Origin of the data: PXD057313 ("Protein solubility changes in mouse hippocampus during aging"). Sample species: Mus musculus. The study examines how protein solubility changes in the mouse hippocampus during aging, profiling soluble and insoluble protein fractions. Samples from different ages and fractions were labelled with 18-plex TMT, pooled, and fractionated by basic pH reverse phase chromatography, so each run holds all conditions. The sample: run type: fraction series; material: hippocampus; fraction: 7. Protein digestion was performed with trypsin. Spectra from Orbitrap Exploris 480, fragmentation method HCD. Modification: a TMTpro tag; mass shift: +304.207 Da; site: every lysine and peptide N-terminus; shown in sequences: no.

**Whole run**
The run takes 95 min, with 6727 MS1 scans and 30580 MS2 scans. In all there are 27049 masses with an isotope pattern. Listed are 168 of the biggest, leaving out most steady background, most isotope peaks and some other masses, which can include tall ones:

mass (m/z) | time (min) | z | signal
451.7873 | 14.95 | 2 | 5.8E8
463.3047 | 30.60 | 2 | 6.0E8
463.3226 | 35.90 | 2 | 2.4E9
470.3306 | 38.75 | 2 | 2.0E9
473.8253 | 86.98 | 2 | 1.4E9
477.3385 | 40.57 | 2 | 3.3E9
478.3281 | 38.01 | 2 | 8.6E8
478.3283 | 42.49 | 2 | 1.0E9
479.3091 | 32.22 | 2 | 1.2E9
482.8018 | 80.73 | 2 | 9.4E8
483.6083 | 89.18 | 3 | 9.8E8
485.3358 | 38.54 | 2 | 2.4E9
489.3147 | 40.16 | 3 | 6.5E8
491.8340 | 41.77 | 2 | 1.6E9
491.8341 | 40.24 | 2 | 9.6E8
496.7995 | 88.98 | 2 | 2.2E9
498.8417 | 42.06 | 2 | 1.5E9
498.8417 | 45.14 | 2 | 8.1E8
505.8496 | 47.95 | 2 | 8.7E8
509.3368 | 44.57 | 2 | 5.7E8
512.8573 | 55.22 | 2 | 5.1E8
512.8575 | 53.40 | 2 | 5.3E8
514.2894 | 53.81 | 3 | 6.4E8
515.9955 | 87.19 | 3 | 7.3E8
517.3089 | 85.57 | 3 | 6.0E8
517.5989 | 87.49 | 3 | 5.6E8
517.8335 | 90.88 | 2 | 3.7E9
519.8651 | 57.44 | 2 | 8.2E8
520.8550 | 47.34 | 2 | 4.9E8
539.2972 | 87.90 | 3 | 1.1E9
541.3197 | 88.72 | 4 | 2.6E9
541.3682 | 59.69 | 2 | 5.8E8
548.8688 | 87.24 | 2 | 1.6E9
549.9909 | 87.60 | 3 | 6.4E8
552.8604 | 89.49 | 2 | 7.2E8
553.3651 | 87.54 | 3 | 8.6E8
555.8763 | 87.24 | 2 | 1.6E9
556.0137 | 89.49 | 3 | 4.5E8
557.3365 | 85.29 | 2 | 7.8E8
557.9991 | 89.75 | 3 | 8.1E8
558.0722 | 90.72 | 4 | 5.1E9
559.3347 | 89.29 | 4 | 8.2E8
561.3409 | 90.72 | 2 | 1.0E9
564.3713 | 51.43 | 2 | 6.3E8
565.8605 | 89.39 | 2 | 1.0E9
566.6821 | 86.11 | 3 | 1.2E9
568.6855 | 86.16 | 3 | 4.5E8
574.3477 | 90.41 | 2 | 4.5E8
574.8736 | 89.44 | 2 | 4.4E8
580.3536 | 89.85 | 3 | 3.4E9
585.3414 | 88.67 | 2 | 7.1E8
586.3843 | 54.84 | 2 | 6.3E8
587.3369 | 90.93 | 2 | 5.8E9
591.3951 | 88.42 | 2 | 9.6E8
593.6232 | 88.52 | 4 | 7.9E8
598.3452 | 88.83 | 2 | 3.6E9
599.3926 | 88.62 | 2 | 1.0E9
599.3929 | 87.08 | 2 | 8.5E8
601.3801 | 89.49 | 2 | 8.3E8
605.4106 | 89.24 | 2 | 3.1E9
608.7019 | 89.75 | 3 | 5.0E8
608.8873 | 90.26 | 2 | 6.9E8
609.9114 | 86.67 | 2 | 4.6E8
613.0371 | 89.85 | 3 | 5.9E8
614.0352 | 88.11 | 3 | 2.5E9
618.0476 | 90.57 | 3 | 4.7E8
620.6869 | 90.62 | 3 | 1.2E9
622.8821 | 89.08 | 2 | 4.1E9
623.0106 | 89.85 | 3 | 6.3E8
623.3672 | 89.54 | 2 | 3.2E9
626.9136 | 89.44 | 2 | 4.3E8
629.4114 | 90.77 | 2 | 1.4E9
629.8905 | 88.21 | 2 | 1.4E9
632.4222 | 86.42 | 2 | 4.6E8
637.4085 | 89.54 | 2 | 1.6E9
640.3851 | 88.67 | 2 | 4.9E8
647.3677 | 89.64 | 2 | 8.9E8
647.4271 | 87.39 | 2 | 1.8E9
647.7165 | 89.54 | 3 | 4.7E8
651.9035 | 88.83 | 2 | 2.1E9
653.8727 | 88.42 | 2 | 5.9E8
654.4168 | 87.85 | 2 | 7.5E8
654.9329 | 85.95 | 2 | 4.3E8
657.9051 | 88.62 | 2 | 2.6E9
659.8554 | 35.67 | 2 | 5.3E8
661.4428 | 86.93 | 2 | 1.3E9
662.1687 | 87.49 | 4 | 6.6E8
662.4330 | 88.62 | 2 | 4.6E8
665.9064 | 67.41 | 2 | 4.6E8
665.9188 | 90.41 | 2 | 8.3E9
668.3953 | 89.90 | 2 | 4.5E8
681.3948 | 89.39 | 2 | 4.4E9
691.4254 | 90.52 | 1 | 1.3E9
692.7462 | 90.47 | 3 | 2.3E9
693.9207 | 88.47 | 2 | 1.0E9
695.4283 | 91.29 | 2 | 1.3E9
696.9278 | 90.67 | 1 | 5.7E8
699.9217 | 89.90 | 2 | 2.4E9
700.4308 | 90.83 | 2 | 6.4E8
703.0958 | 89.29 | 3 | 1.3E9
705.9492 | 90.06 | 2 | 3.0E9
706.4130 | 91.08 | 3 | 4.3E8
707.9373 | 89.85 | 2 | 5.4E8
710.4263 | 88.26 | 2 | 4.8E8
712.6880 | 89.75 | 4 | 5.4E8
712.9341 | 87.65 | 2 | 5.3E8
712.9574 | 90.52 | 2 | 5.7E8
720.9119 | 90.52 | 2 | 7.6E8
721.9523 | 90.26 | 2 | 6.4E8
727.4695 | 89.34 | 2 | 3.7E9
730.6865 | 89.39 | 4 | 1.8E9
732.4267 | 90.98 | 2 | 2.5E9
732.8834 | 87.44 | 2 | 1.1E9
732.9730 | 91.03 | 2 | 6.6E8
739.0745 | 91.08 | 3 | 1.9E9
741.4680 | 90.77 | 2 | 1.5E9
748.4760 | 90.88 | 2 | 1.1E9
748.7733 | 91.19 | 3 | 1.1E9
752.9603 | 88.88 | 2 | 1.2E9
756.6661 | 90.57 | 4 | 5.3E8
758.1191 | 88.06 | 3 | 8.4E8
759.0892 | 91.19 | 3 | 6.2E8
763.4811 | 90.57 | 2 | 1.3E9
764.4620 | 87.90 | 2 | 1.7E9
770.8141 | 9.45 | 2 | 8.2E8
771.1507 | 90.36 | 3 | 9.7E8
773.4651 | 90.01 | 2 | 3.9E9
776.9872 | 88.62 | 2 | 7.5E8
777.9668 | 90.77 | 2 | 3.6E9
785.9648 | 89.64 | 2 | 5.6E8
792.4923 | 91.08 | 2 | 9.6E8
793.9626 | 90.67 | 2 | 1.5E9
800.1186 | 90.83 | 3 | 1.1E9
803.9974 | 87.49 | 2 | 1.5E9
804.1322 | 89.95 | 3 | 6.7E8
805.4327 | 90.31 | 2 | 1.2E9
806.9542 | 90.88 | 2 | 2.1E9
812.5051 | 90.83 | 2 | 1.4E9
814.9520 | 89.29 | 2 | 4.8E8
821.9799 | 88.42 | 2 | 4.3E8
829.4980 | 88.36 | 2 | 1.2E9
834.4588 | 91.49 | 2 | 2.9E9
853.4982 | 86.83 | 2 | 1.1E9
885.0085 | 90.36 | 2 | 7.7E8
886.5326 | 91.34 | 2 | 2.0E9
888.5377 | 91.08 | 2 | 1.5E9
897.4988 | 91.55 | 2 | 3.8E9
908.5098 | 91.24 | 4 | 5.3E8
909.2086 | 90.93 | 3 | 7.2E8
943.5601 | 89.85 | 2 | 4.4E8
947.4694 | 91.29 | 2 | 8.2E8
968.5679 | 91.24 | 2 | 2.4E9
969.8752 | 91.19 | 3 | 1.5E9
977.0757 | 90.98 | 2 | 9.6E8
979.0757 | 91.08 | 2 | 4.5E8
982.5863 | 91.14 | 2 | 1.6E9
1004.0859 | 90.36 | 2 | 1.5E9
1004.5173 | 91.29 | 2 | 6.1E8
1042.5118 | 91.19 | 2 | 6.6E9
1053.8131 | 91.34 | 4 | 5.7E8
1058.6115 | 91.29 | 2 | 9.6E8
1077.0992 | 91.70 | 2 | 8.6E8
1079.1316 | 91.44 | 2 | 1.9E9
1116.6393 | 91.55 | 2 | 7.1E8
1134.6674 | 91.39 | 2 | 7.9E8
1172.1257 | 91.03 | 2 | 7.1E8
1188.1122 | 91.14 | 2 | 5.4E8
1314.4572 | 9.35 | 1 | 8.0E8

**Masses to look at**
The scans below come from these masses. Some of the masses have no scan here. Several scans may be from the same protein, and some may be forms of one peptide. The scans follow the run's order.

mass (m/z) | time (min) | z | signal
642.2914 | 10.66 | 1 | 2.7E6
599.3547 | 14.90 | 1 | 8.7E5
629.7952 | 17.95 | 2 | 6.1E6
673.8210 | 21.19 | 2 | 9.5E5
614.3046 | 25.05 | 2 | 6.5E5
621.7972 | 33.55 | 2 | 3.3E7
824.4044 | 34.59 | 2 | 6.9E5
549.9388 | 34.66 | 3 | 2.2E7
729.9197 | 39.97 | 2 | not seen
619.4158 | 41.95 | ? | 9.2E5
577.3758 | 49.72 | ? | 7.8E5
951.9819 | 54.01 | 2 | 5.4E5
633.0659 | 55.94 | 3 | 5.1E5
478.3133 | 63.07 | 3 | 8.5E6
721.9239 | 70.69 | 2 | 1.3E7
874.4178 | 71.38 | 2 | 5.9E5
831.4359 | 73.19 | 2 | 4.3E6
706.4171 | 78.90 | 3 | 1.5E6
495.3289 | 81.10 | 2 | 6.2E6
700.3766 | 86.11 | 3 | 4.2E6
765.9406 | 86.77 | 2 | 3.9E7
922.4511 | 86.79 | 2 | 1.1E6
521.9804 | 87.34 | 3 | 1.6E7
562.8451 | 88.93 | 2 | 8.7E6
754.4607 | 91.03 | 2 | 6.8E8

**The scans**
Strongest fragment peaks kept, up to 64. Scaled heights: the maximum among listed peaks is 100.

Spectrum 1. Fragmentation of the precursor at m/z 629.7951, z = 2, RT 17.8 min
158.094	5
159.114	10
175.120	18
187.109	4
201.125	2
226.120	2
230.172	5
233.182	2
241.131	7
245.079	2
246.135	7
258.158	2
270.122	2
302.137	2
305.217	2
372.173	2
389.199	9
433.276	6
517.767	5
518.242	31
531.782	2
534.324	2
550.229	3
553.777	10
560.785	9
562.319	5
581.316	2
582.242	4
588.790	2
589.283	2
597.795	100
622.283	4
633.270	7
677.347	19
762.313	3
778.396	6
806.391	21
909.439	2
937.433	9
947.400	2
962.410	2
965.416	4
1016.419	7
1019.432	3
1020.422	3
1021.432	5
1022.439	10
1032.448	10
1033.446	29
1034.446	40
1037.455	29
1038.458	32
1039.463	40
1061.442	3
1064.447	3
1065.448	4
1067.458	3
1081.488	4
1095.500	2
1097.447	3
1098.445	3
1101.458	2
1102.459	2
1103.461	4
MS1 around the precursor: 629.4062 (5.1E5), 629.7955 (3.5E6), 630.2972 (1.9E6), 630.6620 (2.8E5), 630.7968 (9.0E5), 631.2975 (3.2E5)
Matched peaks: y1+ +R 175.120, y4+ +EMM[+15.9949] 582.242, b1+ +Q 433.276, b2+ +E 562.319, b3+ +D 677.347, b4+ +E 806.391, b5+ +M 937.433, y1-NH3+ 158.094, y2-CH4SO+ 258.158, y3-CH4SO+ 389.199, y4-CH4SO+ 518.242, y5-CH4SO+ 633.270, y6-CH4SO+ 762.313, a2+ 534.324, a4+ 778.396, a5+ 909.439, prec-CH4SO++ 597.795, intact tag 305.217
Best hit: QEDEMM[+15.9949]R [95%]; QEDEM[+15.9949]MR [5%]
Too few site-determining ions to place the modification firmly.

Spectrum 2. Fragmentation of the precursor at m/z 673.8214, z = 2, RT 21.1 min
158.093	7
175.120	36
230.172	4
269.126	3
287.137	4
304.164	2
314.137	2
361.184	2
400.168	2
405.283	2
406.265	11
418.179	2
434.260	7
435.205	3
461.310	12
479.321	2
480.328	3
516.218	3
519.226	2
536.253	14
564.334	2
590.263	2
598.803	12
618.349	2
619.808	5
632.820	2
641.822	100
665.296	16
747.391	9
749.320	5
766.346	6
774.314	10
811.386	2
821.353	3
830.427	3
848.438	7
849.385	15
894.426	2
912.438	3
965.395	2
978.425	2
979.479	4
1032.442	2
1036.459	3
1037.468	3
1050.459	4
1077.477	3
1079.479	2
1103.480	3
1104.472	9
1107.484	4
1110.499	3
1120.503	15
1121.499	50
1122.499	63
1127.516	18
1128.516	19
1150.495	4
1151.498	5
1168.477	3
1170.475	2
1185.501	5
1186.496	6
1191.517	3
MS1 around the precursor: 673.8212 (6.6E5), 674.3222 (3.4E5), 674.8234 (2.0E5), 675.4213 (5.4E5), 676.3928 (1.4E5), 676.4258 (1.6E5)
Matched peaks: y1+ +R 175.120, y2+ +E 304.164, y3+ +M 435.205, y4+ +T 536.253, y5+ +E 665.296, y6+ +T 766.346, b1+ +E 434.260, b4+ +M[+15.9949]TE 811.386, b5+ +T 912.438, y1-NH3+ 158.093, y2-NH3+ 287.137, y3-NH3+ 418.179, y4-NH3+ 519.226, y6-NH3+ 749.320, y7-CH4SO+ 849.385, b3-CH4SO+ 618.349, b4-CH4SO+ 747.391, b5-CH4SO+ 848.438, b5-H2O+ 894.426, b6-CH4SO+ 979.479, a1+ 406.265, prec-CH4SO++ 641.822
Best hit: EM[+15.9949]TETMER [99%]

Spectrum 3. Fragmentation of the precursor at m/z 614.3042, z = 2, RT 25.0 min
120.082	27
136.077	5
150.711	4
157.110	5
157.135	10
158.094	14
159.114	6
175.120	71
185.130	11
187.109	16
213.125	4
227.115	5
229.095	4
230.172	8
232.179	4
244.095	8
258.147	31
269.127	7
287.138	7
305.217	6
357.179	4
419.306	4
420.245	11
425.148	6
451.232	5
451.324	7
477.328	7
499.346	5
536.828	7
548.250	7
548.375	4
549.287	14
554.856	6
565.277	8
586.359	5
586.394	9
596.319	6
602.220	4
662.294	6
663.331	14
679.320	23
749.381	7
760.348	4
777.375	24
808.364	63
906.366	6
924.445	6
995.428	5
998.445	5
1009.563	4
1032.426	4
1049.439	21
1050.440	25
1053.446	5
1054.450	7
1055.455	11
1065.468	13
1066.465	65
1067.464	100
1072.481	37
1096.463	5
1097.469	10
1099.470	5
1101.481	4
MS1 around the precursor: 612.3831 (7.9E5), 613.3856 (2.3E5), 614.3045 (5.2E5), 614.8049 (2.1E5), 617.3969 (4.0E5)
Matched peaks: y1+ +R 175.120, y3+ +FE 451.232, y4+ +N 565.277, y5+ +N 679.320, y6+ +E 808.364, b1+ +D 420.245, b2+ +E 549.287, b3+ +N 663.331, b4+ +N 777.375, b5+ +F 924.445, y1-H2O+ 157.110, y1-NH3+ 158.094, y2-NH3+ 287.138, y4-NH3+ 548.250, y5-NH3+ 662.294, b4-NH3+ 760.348, a4+ 749.381, imm F 120.082, intact tag 305.217
Best hit: DENNFER [99%]

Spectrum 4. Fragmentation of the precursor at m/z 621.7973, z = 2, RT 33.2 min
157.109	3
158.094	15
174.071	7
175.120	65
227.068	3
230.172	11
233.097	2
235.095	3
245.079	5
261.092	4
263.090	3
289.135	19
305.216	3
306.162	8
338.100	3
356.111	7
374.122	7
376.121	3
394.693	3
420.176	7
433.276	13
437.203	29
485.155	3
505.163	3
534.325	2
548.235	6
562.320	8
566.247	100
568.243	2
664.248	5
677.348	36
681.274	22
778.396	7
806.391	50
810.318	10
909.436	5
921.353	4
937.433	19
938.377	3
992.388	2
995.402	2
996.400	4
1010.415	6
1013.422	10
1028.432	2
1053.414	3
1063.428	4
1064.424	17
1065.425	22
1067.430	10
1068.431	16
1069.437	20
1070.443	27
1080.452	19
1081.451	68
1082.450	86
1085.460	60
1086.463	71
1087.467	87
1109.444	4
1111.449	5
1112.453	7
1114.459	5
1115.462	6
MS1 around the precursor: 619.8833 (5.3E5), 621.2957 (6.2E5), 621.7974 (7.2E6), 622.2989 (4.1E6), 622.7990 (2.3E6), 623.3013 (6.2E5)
Compared with scan 1, this peptide measures about 16.00 Da lighter. Shared peaks include that scan's b1+, b2+, b3+, b4+, b5+ and y1+. Moved by the same mass: scan 1's y4+ to 566.247.
Matched peaks: y1+ +R 175.120, y2+ +M 306.162, y3+ +M 437.203, y4+ +E 566.247, y5+ +D 681.274, y6+ +E 810.318, b1+ +Q 433.276, b2+ +E 562.320, b3+ +D 677.348, b4+ +E 806.391, b5+ +M 937.433, y1-H2O+ 157.109, y1-NH3+ 158.094, y2-NH3+ 289.135, y3-NH3+ 420.176, y4-H2O+ 548.235, y5-NH3+ 664.248, a2+ 534.325, a4+ 778.396, a5+ 909.436, internal EDE-H2O 356.111, internal EDE 374.122, internal DEM 376.121, internal EDEM 505.163, intact tag 305.216
Best hit: QEDEMMR [99%]

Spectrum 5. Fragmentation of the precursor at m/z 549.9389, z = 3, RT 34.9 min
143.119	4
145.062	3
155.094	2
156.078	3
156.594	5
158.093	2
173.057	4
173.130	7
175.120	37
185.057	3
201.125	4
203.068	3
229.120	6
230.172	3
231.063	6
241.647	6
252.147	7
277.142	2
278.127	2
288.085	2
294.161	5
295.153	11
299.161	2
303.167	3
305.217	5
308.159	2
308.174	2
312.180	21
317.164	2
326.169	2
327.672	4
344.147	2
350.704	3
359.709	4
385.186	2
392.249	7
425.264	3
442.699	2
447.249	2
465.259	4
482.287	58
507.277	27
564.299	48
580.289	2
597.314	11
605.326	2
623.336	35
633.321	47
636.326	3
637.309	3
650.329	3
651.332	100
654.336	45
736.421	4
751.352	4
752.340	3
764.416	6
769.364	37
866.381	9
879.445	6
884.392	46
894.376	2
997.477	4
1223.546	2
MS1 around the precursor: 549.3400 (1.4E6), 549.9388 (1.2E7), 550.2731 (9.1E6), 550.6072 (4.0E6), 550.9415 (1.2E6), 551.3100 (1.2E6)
Matched peaks: y1+ +R 175.120, y2+ +H 312.180, y2++ 156.594, y3+ +I 425.264, y4+ +G 482.287, y4++ 241.647, y5+ +D 597.314, y5++ 299.161, y6+ +G 654.336, y6++ 327.672, y7+ +D 769.364, y7++ 385.186, y8+ +D 884.392, y8++ 442.699, y9+ +L 997.477, b1+ +S 392.249, b2+ +D 507.277, b3+ +G 564.299, b4+ +S 651.332, b5+ +L 764.416, b6+ +D 879.445, b10+ 1223.546, y1-NH3+ 158.093, y2-NH3+ 295.153, y4-NH3+ 465.259, y5-NH3+ 580.289, y6-H2O+ 636.326, y6-NH3+ 637.309, y7-H2O+ 751.352, y7-NH3+ 752.340, y8-H2O+ 866.381, b4-H2O+ 633.321, a4+ 623.336, a5+ 736.421, internal GS 145.062, internal DG 173.057, internal SL-CO 173.130, internal SL 201.125, internal DD-CO 203.068, internal LD 229.120, internal DD 231.063, internal DDG 288.085, internal GIH 308.174, internal LDD 344.147, intact tag 305.217
Best hit: SDGSLDDGDGIHR [99%]

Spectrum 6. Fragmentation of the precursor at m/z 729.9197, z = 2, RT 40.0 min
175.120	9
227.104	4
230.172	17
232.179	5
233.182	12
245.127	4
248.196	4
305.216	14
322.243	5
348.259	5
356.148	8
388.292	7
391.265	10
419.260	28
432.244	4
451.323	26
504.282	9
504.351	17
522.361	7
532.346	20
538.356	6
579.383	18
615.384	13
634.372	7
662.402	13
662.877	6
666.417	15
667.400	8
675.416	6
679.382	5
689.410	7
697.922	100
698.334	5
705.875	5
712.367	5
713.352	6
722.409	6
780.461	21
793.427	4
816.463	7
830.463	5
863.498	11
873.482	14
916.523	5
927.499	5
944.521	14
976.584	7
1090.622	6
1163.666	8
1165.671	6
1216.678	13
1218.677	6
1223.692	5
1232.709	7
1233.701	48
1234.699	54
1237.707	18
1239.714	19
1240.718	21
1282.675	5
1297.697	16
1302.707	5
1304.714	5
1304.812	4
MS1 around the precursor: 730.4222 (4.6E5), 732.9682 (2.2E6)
Matched peaks: y1+ +K 451.323, y2+ +A 522.361, y3+ +G 579.383, y4+ +S 666.417, y5+ +N 780.461, y6+ +M[+15.9949] 927.499, b1+ +N 419.260, b2+ +L 532.346, b3+ +M[+15.9949] 679.382, b4+ +N 793.427, y6-CH4SO+ 863.498, y7-CH4SO+ 976.584, b3-CH4SO+ 615.384, b5-CH4SO+ 816.463, b6-CH4SO+ 873.482, b7-CH4SO+ 944.521, a1+ 391.265, a2+ 504.351, prec-CH4SO++ 697.922, intact tag 305.216
Best hit: NLM[+15.9949]NSGAK [99%]

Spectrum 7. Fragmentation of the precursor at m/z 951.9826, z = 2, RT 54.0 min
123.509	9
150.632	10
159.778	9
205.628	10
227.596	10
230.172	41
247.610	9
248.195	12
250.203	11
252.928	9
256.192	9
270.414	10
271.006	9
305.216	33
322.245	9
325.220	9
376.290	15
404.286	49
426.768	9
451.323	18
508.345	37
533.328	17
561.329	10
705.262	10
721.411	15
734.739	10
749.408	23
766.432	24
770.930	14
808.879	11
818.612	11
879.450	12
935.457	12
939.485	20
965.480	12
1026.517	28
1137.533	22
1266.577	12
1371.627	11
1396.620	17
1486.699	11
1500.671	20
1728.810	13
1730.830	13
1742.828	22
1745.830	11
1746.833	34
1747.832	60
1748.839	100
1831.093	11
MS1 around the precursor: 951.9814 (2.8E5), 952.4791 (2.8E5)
Matched peaks: y1+ +K 451.323, y2+ +G 508.345, y4+ +EE 766.432, b1+ +V 404.286, b2+ +E 533.328, b4+ +SE 749.408, b6+ +ES 965.480, b8+ +GD 1137.533, b9+ +E 1266.577, a1+ 376.290, a4+ 721.411, intact tag 305.216
Best hit: VESEESGDEEGK [99%]

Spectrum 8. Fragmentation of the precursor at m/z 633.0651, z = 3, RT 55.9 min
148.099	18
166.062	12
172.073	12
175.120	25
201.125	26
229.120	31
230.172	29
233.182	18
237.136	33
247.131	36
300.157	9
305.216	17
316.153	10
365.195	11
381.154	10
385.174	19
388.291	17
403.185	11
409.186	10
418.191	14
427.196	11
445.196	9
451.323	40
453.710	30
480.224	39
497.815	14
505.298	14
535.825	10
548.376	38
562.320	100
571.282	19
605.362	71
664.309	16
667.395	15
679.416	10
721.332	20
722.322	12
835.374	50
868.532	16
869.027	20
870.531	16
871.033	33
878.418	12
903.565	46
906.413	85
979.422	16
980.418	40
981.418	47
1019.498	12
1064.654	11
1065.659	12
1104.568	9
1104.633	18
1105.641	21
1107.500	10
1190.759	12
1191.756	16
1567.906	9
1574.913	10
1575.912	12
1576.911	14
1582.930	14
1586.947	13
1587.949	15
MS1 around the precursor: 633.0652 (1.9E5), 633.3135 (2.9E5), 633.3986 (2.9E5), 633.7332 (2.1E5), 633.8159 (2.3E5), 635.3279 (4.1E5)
Matched peaks: y1+ +K 451.323, y5+ 903.565, b2+ +QE 562.320, b3++ +K 497.815, b6++ +PNQ 667.395, intact tag 305.216
Best hit: QEKPNQIK [90%]

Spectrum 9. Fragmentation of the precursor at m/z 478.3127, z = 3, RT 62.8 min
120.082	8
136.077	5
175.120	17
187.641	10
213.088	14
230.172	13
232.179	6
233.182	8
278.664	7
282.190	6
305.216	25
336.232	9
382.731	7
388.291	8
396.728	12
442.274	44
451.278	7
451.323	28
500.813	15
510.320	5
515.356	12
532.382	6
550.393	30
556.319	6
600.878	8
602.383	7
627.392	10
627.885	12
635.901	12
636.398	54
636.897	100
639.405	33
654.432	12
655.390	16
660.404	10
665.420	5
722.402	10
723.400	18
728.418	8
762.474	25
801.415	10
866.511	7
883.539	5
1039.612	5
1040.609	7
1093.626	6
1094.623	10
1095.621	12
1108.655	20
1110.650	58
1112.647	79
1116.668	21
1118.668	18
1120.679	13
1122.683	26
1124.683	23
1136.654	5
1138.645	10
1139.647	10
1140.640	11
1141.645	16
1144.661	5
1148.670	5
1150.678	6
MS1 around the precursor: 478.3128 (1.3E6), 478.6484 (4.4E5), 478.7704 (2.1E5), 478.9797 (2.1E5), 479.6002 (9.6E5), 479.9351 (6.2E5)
Matched peaks: y1+ +K 451.323, y2+ +V 550.393, y3+ +D 665.420, y4+ +P 762.474, b2+ +PL 515.356, b3++ +R 336.232, b5+ +PD 883.539, b5++ 442.274, y2-H2O+ 532.382, y5-NH3++ 451.278, b3-NH3+ 654.432, b5-NH3+ 866.511, intact tag 305.216
Best hit: PLRPDVK [85%]; something else [15%]

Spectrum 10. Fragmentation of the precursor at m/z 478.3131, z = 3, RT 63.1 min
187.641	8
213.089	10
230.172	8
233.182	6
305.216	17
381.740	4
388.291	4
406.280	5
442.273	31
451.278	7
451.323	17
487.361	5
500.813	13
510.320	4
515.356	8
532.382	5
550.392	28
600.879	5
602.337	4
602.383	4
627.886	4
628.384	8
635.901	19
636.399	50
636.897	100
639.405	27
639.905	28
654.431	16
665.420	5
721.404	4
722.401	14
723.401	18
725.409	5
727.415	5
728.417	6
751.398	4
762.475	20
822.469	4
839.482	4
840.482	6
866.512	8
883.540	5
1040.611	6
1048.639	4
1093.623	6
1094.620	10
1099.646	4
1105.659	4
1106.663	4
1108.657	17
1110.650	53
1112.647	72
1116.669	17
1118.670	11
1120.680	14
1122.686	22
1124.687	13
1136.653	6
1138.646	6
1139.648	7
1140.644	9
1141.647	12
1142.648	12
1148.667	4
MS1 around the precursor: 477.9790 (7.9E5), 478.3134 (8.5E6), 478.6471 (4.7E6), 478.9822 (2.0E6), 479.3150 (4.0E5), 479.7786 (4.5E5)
The same precursor as scan 9 and at about the same time. Shared peaks include scan 9's b2+, b5+, b5++, y1+, y2+, y3+ and y4+.
Matched peaks: y1+ +K 451.323, y2+ +V 550.392, y3+ +D 665.420, y4+ +P 762.475, y4++ 381.740, b2+ +PL 515.356, b5+ +RPD 883.540, b5++ 442.273, y2-H2O+ 532.382, y5-NH3++ 451.278, b3-NH3+ 654.431, b5-NH3+ 866.512, a2+ 487.361, intact tag 305.216
Best hit: PLRPDVK [85%]; something else [15%]

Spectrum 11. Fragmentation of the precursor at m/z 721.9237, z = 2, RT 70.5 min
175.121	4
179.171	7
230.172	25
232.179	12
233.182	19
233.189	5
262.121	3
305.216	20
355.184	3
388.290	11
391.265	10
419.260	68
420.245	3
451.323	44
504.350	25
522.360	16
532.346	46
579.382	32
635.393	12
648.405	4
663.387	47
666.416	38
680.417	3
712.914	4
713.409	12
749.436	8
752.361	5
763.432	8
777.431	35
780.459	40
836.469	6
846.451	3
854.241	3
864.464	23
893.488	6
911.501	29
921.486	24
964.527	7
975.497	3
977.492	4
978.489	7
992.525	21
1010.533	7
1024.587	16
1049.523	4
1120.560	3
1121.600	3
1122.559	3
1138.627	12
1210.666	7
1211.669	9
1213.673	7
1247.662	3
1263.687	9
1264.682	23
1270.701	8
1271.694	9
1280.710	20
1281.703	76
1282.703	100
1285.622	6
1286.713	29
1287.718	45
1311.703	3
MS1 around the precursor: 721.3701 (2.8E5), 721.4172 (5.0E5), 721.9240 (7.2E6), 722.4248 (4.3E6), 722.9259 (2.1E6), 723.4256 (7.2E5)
Relative to scan 6, the neutral mass is about 15.99 Da lighter. Shared peaks include scan 6's b1+, b2+, y1+, y2+, y3+, y4+ and y5+. Shifted by that mass: scan 6's b3+ to 663.387, b4+ to 777.431, y6+ to 911.501.
Matched peaks: y1+ +K 451.323, y2+ +A 522.360, y3+ +G 579.382, y4+ +S 666.416, y5+ +N 780.459, y6+ +M 911.501, y7+ +L 1024.587, b1+ +N 419.260, b2+ +L 532.346, b3+ +M 663.387, b4+ +N 777.431, b5+ +S 864.464, b6+ +G 921.486, b7+ +A 992.525, y4-H2O+ 648.405, y5-NH3+ 763.432, y6-H2O+ 893.488, b5-H2O+ 846.451, b7-NH3+ 975.497, a1+ 391.265, a2+ 504.350, a3+ 635.393, a4+ 749.436, a5+ 836.469, a7+ 964.527, prec-H2O++ 712.914, prec-NH3++ 713.409, intact tag 305.216
Best hit: NLMNSGAK [99%]

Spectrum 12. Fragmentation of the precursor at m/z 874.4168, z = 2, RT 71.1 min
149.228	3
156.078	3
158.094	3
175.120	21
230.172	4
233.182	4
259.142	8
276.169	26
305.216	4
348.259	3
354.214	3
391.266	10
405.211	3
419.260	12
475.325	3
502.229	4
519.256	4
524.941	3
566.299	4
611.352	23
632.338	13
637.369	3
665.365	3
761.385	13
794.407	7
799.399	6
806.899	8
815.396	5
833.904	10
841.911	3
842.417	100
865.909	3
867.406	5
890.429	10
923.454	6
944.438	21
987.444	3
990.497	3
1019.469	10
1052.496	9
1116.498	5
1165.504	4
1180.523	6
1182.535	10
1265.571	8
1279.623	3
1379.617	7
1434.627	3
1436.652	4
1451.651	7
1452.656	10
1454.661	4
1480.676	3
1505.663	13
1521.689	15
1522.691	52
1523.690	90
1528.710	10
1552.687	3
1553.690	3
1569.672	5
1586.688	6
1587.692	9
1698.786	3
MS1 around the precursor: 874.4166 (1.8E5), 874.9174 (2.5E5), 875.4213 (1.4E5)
Matched peaks: y1+ +R 175.120, y2+ +T 276.169, y3+ +E 405.211, y4+ +N 519.256, y5+ +I 632.338, y6+ +E 761.385, y7+ +E 890.429, y8+ +E 1019.469, y9+ +Y 1182.535, b1+ +N 419.260, b2+ +M[+15.9949] 566.299, b5+ +YEE 987.444, b6+ +E 1116.498, y1-NH3+ 158.094, y2-NH3+ 259.142, y4-NH3+ 502.229, y9-NH3+ 1165.504, y10-CH4SO+ 1265.571, b3-CH4SO+ 665.365, b4-CH4SO+ 794.407, b5-CH4SO+ 923.454, b6-CH4SO+ 1052.496, b8-CH4SO+ 1279.623, b9-H2O+ 1454.661, a1+ 391.266, prec-CH4SO++ 842.417, prec-NH3++ 865.909, intact tag 305.216
Best hit: NM[+15.9949]YEEEINETR [99%]

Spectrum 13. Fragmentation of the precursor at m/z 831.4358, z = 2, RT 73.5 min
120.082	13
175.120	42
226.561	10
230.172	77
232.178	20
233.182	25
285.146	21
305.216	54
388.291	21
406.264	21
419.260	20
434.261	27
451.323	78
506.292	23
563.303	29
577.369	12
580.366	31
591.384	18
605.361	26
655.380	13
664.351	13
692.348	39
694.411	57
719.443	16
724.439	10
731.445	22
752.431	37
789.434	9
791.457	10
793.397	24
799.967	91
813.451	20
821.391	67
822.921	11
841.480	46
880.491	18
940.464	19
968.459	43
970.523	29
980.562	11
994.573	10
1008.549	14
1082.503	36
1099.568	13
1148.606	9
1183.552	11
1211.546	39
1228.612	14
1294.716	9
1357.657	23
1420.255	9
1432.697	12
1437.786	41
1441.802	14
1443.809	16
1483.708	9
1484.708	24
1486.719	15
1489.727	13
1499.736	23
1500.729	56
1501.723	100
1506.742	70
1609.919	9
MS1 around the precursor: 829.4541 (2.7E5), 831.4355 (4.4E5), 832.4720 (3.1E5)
Matched peaks: y1+ +K 451.323, y2+ +E 580.366, y3+ +N 694.411, y4+ +F 841.480, y5+ +E 970.523, y6+ +E 1099.568, y7+ +E 1228.612, b1+ +E 434.261, b2+ +E 563.303, b3+ +E 692.348, b4+ +E 821.391, b5+ +F 968.459, b6+ +N 1082.503, b7+ +E 1211.546, a1+ 406.264, a3+ 664.351, a4+ 793.397, a5+ 940.464, a7+ 1183.552, prec-NH3++ 822.921, imm F 120.082, intact tag 305.216
Best hit: EEEEFNEK [99%]
Likely co-fragmented peptide: NSVFQQGM[+15.9949]K, charge 2, m/z 831.97; its peaks: b2+ 506.292, b3+ 605.361, y3+ 655.380, b4+ 752.431, b5+ 880.491, b6+ 1008.549

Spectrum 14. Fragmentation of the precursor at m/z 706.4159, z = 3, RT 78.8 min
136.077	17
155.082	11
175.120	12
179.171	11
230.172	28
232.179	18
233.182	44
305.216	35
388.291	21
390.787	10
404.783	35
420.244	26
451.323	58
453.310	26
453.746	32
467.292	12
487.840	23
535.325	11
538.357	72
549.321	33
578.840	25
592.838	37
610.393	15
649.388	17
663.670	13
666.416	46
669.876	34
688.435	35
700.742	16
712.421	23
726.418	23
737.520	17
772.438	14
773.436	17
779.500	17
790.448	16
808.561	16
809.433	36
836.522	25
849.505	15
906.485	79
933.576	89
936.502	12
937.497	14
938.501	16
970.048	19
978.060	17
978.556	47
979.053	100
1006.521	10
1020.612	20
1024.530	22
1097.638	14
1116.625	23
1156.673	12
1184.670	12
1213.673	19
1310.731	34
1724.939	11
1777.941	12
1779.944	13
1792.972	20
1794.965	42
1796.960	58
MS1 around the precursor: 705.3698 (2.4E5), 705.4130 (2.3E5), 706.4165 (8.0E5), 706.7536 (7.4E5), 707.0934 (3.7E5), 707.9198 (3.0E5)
Matched peaks: y1+ +K 451.323, y2+ +S 538.357, y3+ +Q 666.416, y4+ +L 779.500, y5+ +G 836.522, y6+ +P 933.576, y6++ 467.292, y7+ +S 1020.612, y10++ +KMN 849.505, b1+ +D 420.244, b4+ +KMN 1097.638, b4++ 549.321, b5+ +S 1184.670, b5++ 592.838, b7++ +PG 669.876, b8++ +L 726.418, b9++ +Q 790.448, y3-NH3+ 649.388, a5+ 1156.673, prec-NH3+++ 700.742, intact tag 305.216
Best hit: DKMNSPGLQSK [99%]

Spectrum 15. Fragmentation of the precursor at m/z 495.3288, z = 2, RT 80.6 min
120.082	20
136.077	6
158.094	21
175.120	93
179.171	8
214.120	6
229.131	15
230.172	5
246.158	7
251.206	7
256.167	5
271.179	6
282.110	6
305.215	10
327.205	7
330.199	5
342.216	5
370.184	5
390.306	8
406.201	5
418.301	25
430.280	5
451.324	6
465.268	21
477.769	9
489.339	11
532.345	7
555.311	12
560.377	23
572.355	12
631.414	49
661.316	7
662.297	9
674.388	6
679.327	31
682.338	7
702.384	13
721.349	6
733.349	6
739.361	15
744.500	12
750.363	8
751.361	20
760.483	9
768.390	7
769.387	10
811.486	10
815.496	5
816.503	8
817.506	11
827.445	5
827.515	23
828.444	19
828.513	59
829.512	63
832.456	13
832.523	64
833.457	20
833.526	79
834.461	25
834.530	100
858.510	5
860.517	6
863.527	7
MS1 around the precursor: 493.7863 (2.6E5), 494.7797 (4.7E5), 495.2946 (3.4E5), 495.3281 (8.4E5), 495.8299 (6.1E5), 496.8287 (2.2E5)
Matched peaks: y1+ +R 175.120, y2+ +A 246.158, y4+ +AL 430.280, y6+ +AA 572.355, b1+ +L 418.301, b2+ +A 489.339, b3+ +A 560.377, b4+ +A 631.414, b5+ +L 744.500, y1-NH3+ 158.094, y2-NH3+ 229.131, y3-NH3+ 342.216, a1+ 390.306, internal AAA 214.120, internal AAL 256.167, internal AAAL 327.205, intact tag 305.215
Best hit: LAAALAR [98%]

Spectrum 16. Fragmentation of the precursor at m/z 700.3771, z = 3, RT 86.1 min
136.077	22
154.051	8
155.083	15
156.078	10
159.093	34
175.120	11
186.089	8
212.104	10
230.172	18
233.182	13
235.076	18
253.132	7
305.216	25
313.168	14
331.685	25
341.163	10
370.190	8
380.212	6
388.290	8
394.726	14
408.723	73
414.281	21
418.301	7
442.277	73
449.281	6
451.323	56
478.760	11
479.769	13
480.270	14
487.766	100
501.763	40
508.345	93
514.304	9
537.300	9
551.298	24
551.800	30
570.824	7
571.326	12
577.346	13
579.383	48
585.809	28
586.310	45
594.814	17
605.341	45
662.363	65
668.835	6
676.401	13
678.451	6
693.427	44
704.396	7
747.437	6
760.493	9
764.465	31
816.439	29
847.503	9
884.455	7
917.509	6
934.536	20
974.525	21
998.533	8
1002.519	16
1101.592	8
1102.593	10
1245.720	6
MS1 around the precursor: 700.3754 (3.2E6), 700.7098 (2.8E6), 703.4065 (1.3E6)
Matched peaks: y1+ +K 451.323, y2+ +G 508.345, y3+ +A 579.383, y4+ +N 693.427, y5+ +A 764.465, y7+ +SM[+15.9949] 998.533, b1+ +H 442.277, b2+ +Y 605.341, b3+ +G 662.363, b3++ 331.685, b4++ +P 380.212, b5+ +G 816.439, b5++ 408.723, b6+ +W 1002.519, b6++ 501.763, b7+ +V 1101.592, b7++ 551.298, b8++ +S 594.814, y4-NH3+ 676.401, y5-NH3+ 747.437, y6-CH4SO+ 847.503, y7-CH4SO+ 934.536, b8-H2O++ 585.809, a1+ 414.281, a2+ 577.346, a6+ 974.525, internal GP 155.083, internal AN 186.089, internal GPG 212.104, internal SM[+15.9949] 235.076, internal PGW 341.163, imm Y 136.077, imm W 159.093, intact tag 305.216, b7++ isotope 551.800, b7+ isotope 1102.593
Best hit: HYGPGWVSM[+15.9949]ANAGK [99%]

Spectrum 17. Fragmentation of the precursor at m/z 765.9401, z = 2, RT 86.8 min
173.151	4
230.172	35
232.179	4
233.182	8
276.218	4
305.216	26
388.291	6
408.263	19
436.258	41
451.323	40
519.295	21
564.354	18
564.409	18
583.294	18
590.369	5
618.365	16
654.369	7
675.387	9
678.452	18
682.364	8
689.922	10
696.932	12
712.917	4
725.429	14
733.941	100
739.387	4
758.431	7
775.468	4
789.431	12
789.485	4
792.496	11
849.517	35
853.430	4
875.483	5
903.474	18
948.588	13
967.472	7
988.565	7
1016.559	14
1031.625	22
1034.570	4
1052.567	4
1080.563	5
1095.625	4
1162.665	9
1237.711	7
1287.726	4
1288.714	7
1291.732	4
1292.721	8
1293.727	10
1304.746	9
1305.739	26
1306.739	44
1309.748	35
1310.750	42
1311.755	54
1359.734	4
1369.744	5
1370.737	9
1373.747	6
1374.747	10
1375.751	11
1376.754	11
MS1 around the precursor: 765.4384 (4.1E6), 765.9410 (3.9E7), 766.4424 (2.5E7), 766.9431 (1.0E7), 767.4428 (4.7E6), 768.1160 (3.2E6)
Matched peaks: y1+ +K 451.323, y2+ +L 564.409, y3+ +N 678.452, y4+ +N 792.496, y5+ +G 849.517, y6+ +V 948.588, y7+ +M[+15.9949] 1095.625, b1+ +M 436.258, b2+ +M[+15.9949] 583.294, b3+ +V 682.364, b4+ +G 739.387, b5+ +N 853.430, b6+ +N 967.472, b7+ +L 1080.563, y4-NH3+ 775.468, y7-CH4SO+ 1031.625, b2-CH4SO+ 519.295, b3-CH4SO+ 618.365, b4-CH4SO+ 675.387, b5-CH4SO+ 789.431, b6-CH4SO+ 903.474, b7-CH4SO+ 1016.559, a1+ 408.263, a3+ 654.369, a7+ 1052.567, prec-CH4SO++ 733.941, intact tag 305.216
Best hit: MM[+15.9949]VGNNLK [99%]

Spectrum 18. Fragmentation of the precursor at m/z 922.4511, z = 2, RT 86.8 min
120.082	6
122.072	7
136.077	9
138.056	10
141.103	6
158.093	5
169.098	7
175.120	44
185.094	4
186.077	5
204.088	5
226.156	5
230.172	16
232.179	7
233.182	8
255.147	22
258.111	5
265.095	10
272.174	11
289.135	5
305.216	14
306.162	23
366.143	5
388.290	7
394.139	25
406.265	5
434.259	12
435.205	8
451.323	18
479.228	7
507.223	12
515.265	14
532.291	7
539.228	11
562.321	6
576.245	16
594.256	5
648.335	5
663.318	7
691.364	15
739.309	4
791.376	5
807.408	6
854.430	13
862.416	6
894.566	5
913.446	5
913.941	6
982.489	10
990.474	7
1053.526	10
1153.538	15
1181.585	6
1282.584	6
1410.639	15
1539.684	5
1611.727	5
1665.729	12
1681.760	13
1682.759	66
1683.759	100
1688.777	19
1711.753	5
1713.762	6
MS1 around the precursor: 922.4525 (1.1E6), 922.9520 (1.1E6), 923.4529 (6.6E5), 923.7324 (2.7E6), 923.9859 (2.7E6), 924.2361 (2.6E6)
Matched peaks: y1+ +R 175.120, y2+ +M 306.162, y3+ +E 435.205, y5+ +VE 663.318, y6+ +Q 791.376, y7+ +A 862.416, y8+ +Q 990.474, y9+ +Y 1153.538, y10+ +E 1282.584, y11+ +Q 1410.639, b1+ +E 434.259, b2+ +Q 562.321, b3+ +E 691.364, b4+ +Y 854.430, b5+ +Q 982.489, b6+ +A 1053.526, b7+ +Q 1181.585, y1-NH3+ 158.093, y2-NH3+ 289.135, a1+ 406.265, prec-H2O++ 913.446, prec-NH3++ 913.941, imm Y 136.077, intact tag 305.216
Best hit: EQEYQAQVEEMR [99%]

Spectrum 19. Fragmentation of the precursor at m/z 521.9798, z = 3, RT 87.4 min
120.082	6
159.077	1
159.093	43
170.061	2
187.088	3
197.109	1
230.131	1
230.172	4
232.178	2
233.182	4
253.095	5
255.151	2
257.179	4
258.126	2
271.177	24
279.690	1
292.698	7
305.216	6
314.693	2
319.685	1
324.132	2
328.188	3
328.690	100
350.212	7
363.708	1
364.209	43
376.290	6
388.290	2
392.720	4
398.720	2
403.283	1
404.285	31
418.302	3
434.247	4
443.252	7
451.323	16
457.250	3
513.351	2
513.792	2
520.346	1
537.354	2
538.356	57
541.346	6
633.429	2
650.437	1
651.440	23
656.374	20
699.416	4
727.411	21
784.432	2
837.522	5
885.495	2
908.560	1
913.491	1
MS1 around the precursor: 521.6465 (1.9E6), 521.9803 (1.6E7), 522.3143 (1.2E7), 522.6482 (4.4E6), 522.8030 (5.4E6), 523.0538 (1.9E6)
Matched peaks: y1+ +K 451.323, y2+ +S 538.356, y3+ +L 651.440, y4+ +W 837.522, y5+ +A 908.560, b1+ +V 404.285, b2+ +H 541.346, b2++ 271.177, b3+ +D 656.374, b3++ 328.690, b4+ +A 727.411, b4++ 364.209, b5+ +W 913.491, b5++ 457.250, b6++ +L 513.792, y2-H2O+ 520.346, y3-H2O+ 633.429, b3-H2O++ 319.685, a1+ 376.290, a2+ 513.351, a4+ 699.416, a5+ 885.495, internal AW-CO 230.131, internal HD 253.095, internal AW 258.126, internal HDA 324.132, imm W 159.093, intact tag 305.216
Best hit: VHDAWLSK [99%]

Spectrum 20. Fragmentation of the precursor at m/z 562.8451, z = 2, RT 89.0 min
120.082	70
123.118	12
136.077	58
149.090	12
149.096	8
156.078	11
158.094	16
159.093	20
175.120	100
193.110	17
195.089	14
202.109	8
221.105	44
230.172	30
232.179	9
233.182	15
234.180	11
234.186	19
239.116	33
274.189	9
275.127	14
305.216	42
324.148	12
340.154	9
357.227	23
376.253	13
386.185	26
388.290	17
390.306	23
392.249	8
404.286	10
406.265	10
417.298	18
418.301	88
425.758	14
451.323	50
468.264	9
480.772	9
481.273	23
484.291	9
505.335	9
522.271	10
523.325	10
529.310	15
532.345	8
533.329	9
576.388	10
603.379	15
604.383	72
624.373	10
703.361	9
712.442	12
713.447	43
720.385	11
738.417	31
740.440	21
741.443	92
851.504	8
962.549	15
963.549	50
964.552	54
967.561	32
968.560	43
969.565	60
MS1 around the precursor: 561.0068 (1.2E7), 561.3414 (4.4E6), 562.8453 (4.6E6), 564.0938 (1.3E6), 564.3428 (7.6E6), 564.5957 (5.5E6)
Matched peaks: y1+ +R 175.120, y2+ +V 274.189, b1+ +A 376.253, b2+ +F 523.325, b3+ +T 624.373, b4+ +N 738.417, b5+ +L 851.504, y1-NH3+ 158.094, y4-NH3+ 484.291, imm F 120.082, intact tag 305.216
Best hit: AFTNLVR [98%]

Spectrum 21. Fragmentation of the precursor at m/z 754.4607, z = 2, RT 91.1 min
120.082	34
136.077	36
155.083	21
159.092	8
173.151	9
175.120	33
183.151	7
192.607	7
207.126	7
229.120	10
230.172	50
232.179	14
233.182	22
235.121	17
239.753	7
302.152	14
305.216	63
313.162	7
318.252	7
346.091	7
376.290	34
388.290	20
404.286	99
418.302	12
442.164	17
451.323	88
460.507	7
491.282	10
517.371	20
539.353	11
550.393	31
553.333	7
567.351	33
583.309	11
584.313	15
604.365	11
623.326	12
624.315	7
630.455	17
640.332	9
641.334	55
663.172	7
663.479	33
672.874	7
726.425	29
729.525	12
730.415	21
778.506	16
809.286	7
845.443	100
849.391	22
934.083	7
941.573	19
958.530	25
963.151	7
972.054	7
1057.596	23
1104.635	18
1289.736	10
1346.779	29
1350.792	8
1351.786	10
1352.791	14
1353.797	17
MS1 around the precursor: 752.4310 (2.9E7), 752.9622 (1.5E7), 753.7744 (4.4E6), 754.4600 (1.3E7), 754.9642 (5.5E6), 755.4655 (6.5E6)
Matched peaks: y1+ +K 451.323, y2+ +V 550.393, y3+ +L 663.479, y4+ +D 778.506, y5+ +Y 941.573, y6+ +Y 1104.635, b1+ +V 404.286, b2+ +Y 567.351, b3+ +Y 730.415, b4+ +D 845.443, b5+ +L 958.530, b6+ +V 1057.596, a1+ 376.290, a2+ 539.353, internal DL 229.120, internal YYD 442.164, imm Y 136.077, intact tag 305.216
Best hit: VYYDLVK [99%]

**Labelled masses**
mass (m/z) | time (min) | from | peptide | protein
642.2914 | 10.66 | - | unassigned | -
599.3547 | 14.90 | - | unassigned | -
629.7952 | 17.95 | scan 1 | QEDEMM[+15.9949]R (site uncertain) | Arpc3
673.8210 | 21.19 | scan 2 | EM[+15.9949]TETMER | Myo5a
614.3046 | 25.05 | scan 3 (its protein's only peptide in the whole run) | DENNFER | Cbfa2t2 (rests on one peptide)
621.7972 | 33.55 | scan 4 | QEDEMMR | Arpc3
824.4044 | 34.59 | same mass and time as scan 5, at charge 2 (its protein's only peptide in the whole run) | SDGSLDDGDGIHR | Serinc1 (rests on one peptide)
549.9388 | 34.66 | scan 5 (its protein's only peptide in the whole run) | SDGSLDDGDGIHR | Serinc1 (rests on one peptide)
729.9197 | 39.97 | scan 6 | NLM[+15.9949]NSGAK | Myo5a
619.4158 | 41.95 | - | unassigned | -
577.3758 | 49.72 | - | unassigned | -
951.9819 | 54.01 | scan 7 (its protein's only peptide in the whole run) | VESEESGDEEGK | Ppp1r7 (rests on one peptide)
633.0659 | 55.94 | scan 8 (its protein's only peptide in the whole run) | QEKPNQIK | Acsl3 (rests on one peptide)
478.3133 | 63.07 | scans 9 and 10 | PLRPDVK | -
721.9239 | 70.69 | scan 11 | NLMNSGAK | Myo5a
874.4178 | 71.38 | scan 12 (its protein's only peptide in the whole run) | NM[+15.9949]YEEEINETR | Lmnb1 (rests on one peptide)
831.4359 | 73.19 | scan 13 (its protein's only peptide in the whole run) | EEEEFNEK | Fez1 (rests on one peptide)
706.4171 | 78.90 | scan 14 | DKMNSPGLQSK | Cit
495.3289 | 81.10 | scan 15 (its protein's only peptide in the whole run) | LAAALAR | Nsun7 (or a close relative) (rests on one peptide)
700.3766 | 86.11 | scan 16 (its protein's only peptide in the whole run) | HYGPGWVSM[+15.9949]ANAGK | Ppib (rests on one peptide)
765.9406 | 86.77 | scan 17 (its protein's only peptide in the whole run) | MM[+15.9949]VGNNLK | Ppp3r1 (or a close relative) (rests on one peptide)
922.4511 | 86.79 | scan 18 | EQEYQAQVEEMR | Cit
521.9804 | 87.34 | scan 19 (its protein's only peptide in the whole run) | VHDAWLSK | Dock11 (rests on one peptide)
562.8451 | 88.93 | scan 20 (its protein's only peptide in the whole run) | AFTNLVR | Vezt (rests on one peptide)
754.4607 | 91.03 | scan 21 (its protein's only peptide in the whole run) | VYYDLVK | Ogdhl (rests on one peptide)

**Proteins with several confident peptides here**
- Scans 2, 6 and 11: 2 peptides of Unconventional myosin-Va (Myo5a, Q99104). These scans cover residues 1051-1058 and 1732-1739 of its 1853 residues.
- Scans 14 and 18: 2 peptides of Citron Rho-interacting kinase (Cit, P49025). These scans cover residues 553-564 and 1454-1464 of its 2055 residues.